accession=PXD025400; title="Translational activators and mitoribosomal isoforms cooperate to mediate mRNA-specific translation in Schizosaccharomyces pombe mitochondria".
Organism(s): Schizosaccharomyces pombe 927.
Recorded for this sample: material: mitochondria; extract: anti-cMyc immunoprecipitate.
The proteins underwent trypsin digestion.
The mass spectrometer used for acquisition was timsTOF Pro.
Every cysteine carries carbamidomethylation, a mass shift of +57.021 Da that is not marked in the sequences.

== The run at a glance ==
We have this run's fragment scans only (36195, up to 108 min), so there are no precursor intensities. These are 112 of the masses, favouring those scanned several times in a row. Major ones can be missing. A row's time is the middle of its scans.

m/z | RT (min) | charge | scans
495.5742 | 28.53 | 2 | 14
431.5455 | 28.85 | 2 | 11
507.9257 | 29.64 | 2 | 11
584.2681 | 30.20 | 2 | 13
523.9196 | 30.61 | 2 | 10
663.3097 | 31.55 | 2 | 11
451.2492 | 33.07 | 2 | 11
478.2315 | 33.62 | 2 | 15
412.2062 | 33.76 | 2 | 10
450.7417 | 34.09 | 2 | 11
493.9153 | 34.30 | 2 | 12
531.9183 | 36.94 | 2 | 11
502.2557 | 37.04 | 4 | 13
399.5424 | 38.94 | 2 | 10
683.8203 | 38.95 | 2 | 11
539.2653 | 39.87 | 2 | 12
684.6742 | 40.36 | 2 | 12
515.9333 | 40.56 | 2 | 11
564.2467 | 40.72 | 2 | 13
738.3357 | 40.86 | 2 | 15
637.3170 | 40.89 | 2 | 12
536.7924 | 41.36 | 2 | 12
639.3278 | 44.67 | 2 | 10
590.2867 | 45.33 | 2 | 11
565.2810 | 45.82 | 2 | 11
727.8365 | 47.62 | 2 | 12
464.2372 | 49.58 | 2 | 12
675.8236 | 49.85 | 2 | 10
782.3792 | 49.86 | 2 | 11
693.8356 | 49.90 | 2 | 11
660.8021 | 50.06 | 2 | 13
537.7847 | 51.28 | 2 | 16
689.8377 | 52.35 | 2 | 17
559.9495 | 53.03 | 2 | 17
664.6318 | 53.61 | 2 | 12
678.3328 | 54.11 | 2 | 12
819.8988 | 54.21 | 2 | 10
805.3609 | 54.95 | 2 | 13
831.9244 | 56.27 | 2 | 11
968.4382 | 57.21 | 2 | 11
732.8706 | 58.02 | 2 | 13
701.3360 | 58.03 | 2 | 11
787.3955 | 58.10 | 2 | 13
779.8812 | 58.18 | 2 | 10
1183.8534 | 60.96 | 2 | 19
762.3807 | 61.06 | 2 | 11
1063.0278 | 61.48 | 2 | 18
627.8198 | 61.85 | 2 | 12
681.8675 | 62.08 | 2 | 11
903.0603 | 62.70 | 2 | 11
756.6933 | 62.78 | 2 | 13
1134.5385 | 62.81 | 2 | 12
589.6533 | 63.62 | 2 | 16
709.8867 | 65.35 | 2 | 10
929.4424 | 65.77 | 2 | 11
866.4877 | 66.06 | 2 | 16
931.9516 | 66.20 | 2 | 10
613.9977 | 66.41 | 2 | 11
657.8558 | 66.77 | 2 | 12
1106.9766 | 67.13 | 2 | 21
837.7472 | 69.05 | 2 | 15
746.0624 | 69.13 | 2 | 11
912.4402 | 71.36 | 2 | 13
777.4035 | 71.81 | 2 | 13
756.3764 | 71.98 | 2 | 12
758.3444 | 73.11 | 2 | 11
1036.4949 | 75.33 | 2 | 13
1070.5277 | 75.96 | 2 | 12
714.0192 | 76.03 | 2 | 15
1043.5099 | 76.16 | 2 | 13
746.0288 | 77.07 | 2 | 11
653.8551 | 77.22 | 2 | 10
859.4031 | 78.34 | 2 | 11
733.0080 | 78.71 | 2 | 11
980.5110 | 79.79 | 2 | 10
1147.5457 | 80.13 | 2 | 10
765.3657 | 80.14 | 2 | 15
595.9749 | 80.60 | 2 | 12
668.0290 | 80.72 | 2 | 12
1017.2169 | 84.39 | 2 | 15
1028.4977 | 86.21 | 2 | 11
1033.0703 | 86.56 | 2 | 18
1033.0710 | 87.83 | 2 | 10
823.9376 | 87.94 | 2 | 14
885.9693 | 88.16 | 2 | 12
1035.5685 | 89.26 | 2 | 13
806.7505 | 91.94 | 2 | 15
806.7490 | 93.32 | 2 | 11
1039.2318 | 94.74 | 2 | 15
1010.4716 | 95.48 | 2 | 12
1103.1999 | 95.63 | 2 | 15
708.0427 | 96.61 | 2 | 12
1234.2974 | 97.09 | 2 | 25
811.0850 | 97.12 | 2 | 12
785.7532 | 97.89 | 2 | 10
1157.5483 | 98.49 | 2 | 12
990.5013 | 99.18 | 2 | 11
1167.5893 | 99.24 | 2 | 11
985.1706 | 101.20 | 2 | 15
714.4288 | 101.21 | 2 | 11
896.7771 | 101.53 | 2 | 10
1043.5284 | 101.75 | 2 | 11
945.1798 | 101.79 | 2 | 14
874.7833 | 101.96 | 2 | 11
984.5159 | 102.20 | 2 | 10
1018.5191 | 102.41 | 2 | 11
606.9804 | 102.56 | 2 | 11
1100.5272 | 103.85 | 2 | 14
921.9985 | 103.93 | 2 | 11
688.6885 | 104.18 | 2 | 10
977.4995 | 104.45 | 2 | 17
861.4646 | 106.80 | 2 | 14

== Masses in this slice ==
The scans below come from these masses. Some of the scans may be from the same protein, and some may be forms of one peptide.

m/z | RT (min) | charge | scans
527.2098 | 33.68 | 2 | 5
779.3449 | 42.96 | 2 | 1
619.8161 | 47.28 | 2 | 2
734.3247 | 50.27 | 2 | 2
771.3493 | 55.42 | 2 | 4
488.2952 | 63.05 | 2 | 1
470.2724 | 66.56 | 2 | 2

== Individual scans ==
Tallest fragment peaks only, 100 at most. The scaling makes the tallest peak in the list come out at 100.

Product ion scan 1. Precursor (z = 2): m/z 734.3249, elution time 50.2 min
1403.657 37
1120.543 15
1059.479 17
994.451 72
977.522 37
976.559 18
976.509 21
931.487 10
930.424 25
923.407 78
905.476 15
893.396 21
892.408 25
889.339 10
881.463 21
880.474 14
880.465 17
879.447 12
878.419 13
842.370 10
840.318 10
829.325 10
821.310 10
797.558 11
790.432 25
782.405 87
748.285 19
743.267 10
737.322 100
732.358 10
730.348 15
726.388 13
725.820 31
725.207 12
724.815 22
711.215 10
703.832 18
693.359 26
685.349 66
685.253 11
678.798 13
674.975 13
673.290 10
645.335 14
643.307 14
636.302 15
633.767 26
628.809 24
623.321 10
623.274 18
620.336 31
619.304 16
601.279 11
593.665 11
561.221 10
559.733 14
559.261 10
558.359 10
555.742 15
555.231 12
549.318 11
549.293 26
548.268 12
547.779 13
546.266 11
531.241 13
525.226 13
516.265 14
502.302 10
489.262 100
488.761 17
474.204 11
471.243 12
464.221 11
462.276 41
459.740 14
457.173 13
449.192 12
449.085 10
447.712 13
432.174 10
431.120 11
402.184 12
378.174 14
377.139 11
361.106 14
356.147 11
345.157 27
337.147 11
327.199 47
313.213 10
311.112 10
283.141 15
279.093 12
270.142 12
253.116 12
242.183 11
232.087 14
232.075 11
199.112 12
Suggested sequence: CALEAWNM[Oxidation]NTNK
Confidence in the match: 99%
Protein: Lysophospholipid acyltransferase (ale1, O42916)
Annotation: 623.274 -> y5, 737.322 -> y6, 923.407 -> y7, 994.451 -> y8, 232.075 -> b2, 345.157 -> b3, 474.204 -> b4, 1059.479 -> y9-64, 725.820 -> precursor-17^2

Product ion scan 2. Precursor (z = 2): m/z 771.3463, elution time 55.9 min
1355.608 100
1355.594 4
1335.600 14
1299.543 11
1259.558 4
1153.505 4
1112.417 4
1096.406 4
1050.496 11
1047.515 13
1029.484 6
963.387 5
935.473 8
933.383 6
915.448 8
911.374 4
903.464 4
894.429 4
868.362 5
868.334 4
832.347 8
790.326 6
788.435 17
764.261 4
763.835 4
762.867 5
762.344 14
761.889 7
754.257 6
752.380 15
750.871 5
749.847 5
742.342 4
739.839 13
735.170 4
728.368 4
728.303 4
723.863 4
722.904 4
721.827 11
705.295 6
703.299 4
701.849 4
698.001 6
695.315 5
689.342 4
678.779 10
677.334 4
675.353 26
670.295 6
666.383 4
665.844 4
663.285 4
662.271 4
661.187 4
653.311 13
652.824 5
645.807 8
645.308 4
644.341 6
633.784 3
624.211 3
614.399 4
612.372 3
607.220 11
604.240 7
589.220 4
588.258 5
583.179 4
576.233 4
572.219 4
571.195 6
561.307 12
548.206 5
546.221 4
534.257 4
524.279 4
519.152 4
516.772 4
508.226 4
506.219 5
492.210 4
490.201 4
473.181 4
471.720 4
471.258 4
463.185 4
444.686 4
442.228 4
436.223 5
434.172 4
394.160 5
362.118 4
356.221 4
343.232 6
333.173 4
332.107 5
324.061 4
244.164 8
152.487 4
Suggested sequence: STSDTDM[Oxidation]LNMSVPK
Confidence in the match: 99%
Protein: Lysophospholipid acyltransferase (ale1, O42916)
Annotation: 244.164 -> y2, 343.232 -> y3, 561.307 -> y5, 675.353 -> y6, 788.435 -> y7, 935.473 -> y8, 1050.496 -> y9, 633.784 -> y11^2, 607.220 -> b6, 754.257 -> b7, 1112.417 -> b10, 1335.600 -> y12-18, 589.220 -> b6-18, 963.387 -> b9-18, 762.344 -> precursor-18^2, 332.107 -> int DTD

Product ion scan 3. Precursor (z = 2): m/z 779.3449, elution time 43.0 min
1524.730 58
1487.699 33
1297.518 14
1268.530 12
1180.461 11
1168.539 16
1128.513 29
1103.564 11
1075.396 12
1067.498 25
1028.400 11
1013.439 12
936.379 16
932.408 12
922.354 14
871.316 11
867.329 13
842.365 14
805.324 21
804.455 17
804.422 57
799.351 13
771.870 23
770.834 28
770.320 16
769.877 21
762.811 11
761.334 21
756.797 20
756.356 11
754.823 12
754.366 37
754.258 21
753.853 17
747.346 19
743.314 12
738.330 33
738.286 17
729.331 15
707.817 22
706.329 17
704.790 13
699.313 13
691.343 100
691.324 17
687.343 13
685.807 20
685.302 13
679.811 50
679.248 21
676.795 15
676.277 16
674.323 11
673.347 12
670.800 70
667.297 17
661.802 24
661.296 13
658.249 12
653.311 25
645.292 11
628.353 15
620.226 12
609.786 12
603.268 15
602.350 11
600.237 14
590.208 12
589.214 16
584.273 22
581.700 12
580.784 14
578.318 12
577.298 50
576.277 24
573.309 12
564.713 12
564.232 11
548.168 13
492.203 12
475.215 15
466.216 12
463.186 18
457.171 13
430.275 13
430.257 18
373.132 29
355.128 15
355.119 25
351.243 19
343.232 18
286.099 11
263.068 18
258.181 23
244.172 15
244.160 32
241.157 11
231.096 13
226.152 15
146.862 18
Against scan 2, this peptide measures about 16.00 Da heavier. The peaks in common include that scan's b7 and y3. Shifted by that mass: that scan's y5 to 577.298, y6 to 691.343, y7 to 804.422.
Suggested sequence: STSDTDM[Oxidation]LNM[Oxidation]SVPK
Confidence in the match: 99%
Protein: Lysophospholipid acyltransferase (ale1, O42916)
Annotation: 343.232 -> y3, 430.275 -> y4, 577.298 -> y5, 691.343 -> y6, 804.422 -> y7, 584.273 -> y10^2, 685.302 -> y12^2, 492.203 -> b5, 754.258 -> b7, 867.329 -> b8, 674.323 -> y6-17, 676.795 -> y12-17^2, 373.132 -> b4-18, 589.214 -> b6-18, 1297.518 -> b12-17, 747.346 -> precursor-64^2, 770.834 -> precursor-17^2, 685.807 -> y12^2 13C

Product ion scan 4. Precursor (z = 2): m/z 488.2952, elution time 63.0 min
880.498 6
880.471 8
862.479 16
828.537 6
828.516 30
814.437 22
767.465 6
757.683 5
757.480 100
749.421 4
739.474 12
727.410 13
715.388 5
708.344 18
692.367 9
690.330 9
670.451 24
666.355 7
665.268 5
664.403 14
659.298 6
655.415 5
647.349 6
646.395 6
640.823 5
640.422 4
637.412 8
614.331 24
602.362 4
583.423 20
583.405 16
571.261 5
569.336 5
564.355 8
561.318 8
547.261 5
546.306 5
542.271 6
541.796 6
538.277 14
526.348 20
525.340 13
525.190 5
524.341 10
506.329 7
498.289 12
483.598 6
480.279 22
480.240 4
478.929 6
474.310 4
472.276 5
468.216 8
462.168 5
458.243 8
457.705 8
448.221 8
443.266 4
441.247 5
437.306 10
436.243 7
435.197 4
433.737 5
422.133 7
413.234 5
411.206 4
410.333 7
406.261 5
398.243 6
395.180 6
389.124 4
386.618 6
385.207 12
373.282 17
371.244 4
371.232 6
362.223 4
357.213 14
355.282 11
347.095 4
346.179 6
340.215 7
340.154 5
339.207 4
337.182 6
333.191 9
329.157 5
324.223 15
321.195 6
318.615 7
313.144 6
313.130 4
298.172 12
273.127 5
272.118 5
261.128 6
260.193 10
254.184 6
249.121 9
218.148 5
Suggested sequence: FASSPILLK
Confidence in the match: 99%
Protein: Lysophospholipid acyltransferase (ale1, O42916)
Annotation: 260.193 -> y2, 373.282 -> y3, 583.423 -> y5, 670.451 -> y6, 757.480 -> y7, 828.516 -> y8, 739.474 -> y7-18, 385.207 -> int SSPI

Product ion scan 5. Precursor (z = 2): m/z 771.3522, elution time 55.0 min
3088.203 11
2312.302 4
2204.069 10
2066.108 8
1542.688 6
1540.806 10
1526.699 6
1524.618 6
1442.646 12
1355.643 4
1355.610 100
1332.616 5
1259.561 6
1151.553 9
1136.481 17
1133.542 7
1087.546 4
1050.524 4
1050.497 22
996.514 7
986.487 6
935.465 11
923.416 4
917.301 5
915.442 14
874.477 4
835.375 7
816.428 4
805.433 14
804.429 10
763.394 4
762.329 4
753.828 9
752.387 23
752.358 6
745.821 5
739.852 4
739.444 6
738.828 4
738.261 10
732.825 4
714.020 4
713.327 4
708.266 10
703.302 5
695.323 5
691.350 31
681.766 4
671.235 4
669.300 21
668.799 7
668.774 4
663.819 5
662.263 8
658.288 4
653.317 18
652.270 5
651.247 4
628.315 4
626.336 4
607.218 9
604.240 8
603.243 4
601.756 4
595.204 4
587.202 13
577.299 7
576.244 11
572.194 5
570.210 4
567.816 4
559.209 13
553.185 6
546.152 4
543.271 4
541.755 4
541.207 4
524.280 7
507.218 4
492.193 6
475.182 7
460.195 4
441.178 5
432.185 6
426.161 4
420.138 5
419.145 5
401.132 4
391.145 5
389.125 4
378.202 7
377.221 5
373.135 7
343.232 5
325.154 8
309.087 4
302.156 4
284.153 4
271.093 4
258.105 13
The same precursor as scan 2. A modification may sit on another residue here, which would move the fragments between the two sites. The peaks in common include that scan's b6, y3, y8 and y9.
Suggested sequence: STSDTDMLNM[Oxidation]SVPK
Confidence in the match: 90%
Protein: Lysophospholipid acyltransferase (ale1, O42916)
Annotation: 343.232 -> y3, 577.299 -> y5, 691.350 -> y6, 804.429 -> y7, 935.465 -> y8, 1050.497 -> y9, 1151.553 -> y10, 391.145 -> b4, 492.193 -> b5, 607.218 -> b6, 738.261 -> b7, 1087.546 -> y10-64, 1133.542 -> y10-18, 668.799 -> y12-17^2, 258.105 -> b3-18, 373.135 -> b4-18, 762.329 -> precursor-18^2
Another precursor seems to contribute: TSPDNNYVEFTEK (2+), giving 653.317 -> y5, 752.387 -> y6, 915.442 -> y7, 1355.610 -> y11, 1442.646 -> y12

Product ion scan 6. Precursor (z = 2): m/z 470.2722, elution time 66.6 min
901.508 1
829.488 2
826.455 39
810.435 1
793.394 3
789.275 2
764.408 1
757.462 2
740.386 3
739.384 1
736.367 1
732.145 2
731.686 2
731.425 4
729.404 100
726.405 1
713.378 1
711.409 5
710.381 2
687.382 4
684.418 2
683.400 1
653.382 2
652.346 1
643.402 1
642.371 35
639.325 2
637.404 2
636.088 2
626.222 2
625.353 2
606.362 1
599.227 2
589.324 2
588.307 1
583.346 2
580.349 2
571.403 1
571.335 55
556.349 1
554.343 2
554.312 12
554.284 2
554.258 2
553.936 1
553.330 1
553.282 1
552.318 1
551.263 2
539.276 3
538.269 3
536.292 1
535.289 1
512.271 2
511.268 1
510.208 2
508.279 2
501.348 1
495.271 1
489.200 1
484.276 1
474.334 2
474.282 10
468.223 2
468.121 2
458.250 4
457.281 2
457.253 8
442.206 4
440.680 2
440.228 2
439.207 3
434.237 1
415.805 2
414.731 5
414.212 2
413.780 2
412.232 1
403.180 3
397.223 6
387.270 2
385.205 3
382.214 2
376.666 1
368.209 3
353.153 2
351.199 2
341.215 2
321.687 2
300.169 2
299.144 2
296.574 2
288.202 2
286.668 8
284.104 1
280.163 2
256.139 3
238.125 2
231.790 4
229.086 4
Suggested sequence: LPSAPWIR
Confidence in the match: 99%
Protein: Lysophospholipid acyltransferase (ale1, O42916)
Annotation: 288.202 -> y2, 474.282 -> y3, 571.335 -> y4, 642.371 -> y5, 321.687 -> y5^2, 729.404 -> y6, 826.455 -> y7, 652.346 -> b6, 457.253 -> y3-17, 554.312 -> y4-17, 280.163 -> b3-18, 351.199 -> b4-18, 300.169 -> int WI, 397.223 -> int PWI, 442.206 -> int SAPW

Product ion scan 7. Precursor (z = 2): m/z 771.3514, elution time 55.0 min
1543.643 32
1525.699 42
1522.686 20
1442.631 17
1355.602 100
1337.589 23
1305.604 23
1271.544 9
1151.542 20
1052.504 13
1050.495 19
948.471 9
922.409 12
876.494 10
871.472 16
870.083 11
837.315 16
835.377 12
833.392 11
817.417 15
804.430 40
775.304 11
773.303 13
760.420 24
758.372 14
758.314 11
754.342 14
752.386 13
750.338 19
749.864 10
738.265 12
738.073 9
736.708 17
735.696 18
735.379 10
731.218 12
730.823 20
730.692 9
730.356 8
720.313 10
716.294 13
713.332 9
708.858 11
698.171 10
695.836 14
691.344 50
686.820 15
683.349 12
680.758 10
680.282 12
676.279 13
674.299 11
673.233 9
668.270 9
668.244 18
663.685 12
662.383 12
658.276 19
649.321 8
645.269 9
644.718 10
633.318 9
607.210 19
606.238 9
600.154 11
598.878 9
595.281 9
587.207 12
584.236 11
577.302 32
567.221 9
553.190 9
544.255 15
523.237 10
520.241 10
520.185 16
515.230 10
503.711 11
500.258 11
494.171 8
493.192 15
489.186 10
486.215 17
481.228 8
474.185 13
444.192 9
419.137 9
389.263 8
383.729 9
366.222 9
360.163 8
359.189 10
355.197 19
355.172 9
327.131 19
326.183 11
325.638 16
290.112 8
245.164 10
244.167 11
The same precursor as scan 5 and at about the same time. The peaks in common include scan 5's b7, y5, y6, y7, y9 and y10.
Suggested sequence: STSDTDMLNM[Oxidation]SVPK
Confidence in the match: 90%
Protein: Lysophospholipid acyltransferase (ale1, O42916)
Annotation: 244.167 -> y2, 577.302 -> y5, 691.344 -> y6, 804.430 -> y7, 1050.495 -> y9, 1151.542 -> y10, 738.265 -> b7, 871.472 -> y8-64, 474.185 -> b5-18

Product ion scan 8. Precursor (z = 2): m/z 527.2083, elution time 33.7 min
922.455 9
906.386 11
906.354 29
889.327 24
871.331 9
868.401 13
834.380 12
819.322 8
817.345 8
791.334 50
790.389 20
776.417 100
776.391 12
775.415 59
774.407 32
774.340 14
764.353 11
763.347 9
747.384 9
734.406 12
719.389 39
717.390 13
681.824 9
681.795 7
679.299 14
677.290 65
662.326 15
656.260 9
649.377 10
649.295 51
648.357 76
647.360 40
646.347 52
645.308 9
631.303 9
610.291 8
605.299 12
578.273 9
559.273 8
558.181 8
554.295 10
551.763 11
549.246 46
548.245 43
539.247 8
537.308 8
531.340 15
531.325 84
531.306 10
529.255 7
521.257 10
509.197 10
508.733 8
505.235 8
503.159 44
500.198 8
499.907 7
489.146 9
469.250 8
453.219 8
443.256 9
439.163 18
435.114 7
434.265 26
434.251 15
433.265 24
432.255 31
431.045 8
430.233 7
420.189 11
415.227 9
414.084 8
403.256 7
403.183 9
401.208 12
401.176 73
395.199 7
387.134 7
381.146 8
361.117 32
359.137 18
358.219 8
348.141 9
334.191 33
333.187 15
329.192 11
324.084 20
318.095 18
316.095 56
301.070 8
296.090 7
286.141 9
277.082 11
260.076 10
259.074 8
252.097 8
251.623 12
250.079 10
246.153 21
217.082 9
Suggested sequence: REDFENDE
Confidence in the match: 95%
Protein: Lysophospholipid acyltransferase (ale1, O42916)
Annotation: 401.176 -> b3, 548.245 -> b4, 677.290 -> b5, 791.334 -> b6, 906.354 -> b7, 489.146 -> y4-17, 889.327 -> b7-17, 649.295 -> a5
Another precursor seems to contribute: EM[Oxidation]GADVVSAR (2+), giving 246.153 -> y2, 333.187 -> y3, 432.255 -> y4, 531.325 -> y5, 646.347 -> y6, 717.390 -> y7, 774.407 -> y8

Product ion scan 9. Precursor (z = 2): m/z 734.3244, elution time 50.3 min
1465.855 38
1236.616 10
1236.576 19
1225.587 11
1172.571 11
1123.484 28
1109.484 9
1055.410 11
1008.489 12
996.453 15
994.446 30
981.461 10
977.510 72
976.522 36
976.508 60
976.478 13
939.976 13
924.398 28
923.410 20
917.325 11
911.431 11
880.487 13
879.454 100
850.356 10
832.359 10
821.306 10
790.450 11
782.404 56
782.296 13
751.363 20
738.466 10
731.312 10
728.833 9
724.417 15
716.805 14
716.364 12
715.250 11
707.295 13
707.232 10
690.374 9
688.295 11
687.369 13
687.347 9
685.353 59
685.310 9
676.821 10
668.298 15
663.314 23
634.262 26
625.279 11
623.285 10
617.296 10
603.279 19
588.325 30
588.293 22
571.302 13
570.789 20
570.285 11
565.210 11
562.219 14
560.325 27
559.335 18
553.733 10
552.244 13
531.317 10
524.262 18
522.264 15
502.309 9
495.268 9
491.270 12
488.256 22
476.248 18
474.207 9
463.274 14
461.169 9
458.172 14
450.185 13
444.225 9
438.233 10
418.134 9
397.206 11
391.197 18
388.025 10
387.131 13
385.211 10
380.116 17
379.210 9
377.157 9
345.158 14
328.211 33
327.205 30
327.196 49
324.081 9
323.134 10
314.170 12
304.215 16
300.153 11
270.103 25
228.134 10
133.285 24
Same precursor as scan 1 and at about the same time. The peaks in common include scan 1's b3, b4, y5, y7 and y8.
Suggested sequence: CALEAWNM[Oxidation]NTNK
Confidence in the match: 90%
Protein: Lysophospholipid acyltransferase (ale1, O42916)
Annotation: 476.248 -> y4, 623.285 -> y5, 923.410 -> y7, 994.446 -> y8, 1123.484 -> y9, 1236.576 -> y10, 345.158 -> b3, 474.207 -> b4, 731.312 -> b6, 553.733 -> y9-17^2, 1172.571 -> y10-64
Another precursor seems to contribute: VINYPPPPPTENK (2+), giving 327.205 -> b3, 685.353 -> y6, 782.404 -> y7, 976.508 -> y9

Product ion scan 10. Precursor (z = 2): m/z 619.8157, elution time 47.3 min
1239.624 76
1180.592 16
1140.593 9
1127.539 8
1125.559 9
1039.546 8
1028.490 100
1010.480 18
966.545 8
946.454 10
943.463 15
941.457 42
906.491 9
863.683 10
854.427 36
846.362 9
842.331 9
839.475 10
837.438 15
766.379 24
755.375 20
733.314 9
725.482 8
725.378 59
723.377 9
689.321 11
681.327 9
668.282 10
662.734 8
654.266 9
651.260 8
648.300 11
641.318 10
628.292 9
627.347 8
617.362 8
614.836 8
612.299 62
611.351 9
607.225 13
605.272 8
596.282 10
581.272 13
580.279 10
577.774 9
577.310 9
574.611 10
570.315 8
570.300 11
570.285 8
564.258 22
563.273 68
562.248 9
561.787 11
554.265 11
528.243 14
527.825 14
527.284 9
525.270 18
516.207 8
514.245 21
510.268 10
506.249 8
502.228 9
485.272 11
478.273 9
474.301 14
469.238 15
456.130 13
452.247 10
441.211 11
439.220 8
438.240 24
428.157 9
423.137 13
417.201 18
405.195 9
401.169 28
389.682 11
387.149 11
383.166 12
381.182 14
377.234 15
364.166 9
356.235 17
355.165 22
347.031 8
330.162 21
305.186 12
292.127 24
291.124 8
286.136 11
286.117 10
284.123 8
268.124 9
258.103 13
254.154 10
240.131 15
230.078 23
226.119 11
Suggested sequence: LPSSELSSYQK
Confidence in the match: 99%
Protein: Lysophospholipid acyltransferase (ale1, O42916)
Annotation: 438.240 -> y3, 525.270 -> y4, 612.299 -> y5, 725.378 -> y6, 854.427 -> y7, 941.457 -> y8, 1028.490 -> y9, 1125.559 -> y10, 563.273 -> y10^2, 514.245 -> b5, 627.347 -> b6, 1010.480 -> y9-18, 554.265 -> y10-18^2, 946.454 -> b9-18, 401.169 -> int PSSE, 417.201 -> int SSEL

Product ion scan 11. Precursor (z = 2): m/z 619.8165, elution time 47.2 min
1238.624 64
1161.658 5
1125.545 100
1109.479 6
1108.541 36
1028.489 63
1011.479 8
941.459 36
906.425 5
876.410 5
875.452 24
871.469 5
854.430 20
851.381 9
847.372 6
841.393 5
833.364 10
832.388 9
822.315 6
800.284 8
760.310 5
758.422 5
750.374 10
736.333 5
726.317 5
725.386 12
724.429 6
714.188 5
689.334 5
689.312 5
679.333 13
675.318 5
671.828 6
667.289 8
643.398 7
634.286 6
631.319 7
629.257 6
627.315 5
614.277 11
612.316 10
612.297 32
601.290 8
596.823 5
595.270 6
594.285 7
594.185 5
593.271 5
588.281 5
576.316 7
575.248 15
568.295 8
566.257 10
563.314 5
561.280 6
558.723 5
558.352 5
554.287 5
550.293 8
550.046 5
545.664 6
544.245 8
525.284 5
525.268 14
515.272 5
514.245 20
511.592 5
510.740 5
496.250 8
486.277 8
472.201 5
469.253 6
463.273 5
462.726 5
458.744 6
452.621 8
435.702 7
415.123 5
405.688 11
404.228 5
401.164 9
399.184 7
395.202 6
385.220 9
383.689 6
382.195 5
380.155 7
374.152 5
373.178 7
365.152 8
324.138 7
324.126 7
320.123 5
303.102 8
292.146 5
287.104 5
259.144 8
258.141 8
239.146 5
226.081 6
The same precursor as scan 10 and at about the same time. Shared peaks include that scan's b5, y4, y5, y6, y7, y8, y9 and y10.
Suggested sequence: LPSSELSSYQK
Confidence in the match: 99%
Protein: Lysophospholipid acyltransferase (ale1, O42916)
Annotation: 525.268 -> y4, 612.297 -> y5, 725.386 -> y6, 854.430 -> y7, 941.459 -> y8, 1028.489 -> y9, 1125.545 -> y10, 514.245 -> b5, 258.141 -> y2-17, 594.285 -> y5-18, 595.270 -> y5-17, 462.726 -> y8-17^2, 1011.479 -> y9-17, 1238.624 -> precursor, 401.164 -> int PSSE

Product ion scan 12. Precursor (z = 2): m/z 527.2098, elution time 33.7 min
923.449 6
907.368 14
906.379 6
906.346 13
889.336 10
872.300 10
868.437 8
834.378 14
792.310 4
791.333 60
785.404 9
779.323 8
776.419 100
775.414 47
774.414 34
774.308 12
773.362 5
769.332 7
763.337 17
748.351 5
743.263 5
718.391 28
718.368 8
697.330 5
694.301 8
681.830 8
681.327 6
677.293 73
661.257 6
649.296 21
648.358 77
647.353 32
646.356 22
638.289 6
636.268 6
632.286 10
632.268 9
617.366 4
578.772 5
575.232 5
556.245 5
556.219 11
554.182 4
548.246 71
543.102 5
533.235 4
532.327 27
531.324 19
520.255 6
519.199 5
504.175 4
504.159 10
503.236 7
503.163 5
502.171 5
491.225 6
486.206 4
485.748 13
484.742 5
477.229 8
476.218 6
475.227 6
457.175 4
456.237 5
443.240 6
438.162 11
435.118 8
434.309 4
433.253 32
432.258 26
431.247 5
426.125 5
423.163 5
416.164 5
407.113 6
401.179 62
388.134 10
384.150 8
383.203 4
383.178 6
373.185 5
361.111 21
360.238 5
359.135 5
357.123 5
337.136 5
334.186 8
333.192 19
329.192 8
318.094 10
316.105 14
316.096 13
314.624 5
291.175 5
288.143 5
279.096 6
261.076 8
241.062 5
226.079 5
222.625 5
Same precursor as scan 8 and at about the same time. Shared peaks include that scan's b3, b4, b5 and b6.
Suggested sequence: REDFENDE
Confidence in the match: 99%
Protein: Lysophospholipid acyltransferase (ale1, O42916)
Annotation: 401.179 -> b3, 548.246 -> b4, 677.293 -> b5, 791.333 -> b6, 384.150 -> b3-17, 774.308 -> b6-17, 889.336 -> b7-17, 373.185 -> a3, 520.255 -> a4, 649.296 -> a5, 763.337 -> a6
Another precursor seems to contribute: EM[Oxidation]GADVVSAR (2+), giving 432.258 -> y4, 531.324 -> y5, 646.356 -> y6, 774.414 -> y8

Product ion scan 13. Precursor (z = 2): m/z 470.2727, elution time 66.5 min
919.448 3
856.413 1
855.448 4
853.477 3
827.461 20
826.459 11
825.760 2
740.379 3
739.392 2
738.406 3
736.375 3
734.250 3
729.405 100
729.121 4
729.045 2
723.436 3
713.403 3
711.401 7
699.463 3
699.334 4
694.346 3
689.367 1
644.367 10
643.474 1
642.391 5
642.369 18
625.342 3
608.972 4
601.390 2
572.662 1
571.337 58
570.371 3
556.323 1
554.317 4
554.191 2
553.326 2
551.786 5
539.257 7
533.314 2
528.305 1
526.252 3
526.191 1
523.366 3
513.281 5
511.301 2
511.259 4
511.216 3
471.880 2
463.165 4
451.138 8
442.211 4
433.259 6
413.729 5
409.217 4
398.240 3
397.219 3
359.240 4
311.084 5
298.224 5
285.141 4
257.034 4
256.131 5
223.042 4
The same precursor as scan 6 and at about the same time. The peaks in common include that scan's y4, y5, y6 and y7.
Suggested sequence: LPSAPWIR
Confidence in the match: 98%
Protein: Lysophospholipid acyltransferase (ale1, O42916)
Annotation: 571.337 -> y4, 642.369 -> y5, 729.405 -> y6, 826.459 -> y7, 413.729 -> y7^2, 553.326 -> y4-18, 554.317 -> y4-17, 625.342 -> y5-17, 711.401 -> y6-18, 256.131 -> int PSA, 442.211 -> int SAPW

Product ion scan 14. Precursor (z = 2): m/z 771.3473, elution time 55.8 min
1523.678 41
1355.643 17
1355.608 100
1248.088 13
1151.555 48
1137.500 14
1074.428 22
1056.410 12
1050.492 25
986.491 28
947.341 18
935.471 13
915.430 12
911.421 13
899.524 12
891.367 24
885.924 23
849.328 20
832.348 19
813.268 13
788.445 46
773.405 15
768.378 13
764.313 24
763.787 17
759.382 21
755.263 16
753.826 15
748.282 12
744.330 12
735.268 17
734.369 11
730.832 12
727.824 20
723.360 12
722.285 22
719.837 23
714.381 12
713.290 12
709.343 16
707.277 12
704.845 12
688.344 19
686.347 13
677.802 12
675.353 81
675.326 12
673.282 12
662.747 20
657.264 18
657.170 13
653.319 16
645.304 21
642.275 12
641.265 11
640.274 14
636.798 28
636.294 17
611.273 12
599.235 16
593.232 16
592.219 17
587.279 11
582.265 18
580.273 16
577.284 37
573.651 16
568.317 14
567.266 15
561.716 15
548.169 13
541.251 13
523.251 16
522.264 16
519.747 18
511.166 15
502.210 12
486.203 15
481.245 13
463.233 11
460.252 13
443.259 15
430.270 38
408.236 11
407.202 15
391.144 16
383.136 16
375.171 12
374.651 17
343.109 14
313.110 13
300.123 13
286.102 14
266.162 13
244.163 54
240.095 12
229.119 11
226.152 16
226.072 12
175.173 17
Same precursor as scan 2 and at about the same time. Recurring here: that scan's y2, y6, y7, y8 and y9.
Suggested sequence: STSDTDM[Oxidation]LNMSVPK
Confidence in the match: 99%
Protein: Lysophospholipid acyltransferase (ale1, O42916)
Annotation: 244.163 -> y2, 430.270 -> y4, 675.353 -> y6, 788.445 -> y7, 935.471 -> y8, 1050.492 -> y9, 1151.555 -> y10, 727.824 -> y13^2, 391.144 -> b4, 567.266 -> y10-18^2, 849.328 -> b8-18, 375.171 -> int M[Oxidation]LN

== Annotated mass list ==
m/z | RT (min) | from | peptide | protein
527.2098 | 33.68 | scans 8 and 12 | REDFENDE | ale1
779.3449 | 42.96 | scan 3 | STSDTDM[Oxidation]LNM[Oxidation]SVPK | ale1
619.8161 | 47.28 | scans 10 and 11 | LPSSELSSYQK | ale1
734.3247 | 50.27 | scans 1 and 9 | CALEAWNM[Oxidation]NTNK | ale1
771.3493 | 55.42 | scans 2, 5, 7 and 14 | STSDTDM[Oxidation]LNMSVPK | ale1
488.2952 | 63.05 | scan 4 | FASSPILLK | ale1
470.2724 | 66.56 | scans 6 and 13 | LPSAPWIR | ale1

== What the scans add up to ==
- Scans 1, 2, 3, 4, 5, 6, 7, 8, 9, 10, 11, 12, 13 and 14: 6 peptides of Lysophospholipid acyltransferase (ale1, O42916). These scans cover residues 42-49, 145-155, 248-256, 319-330 and 488-509 of its 509 residues.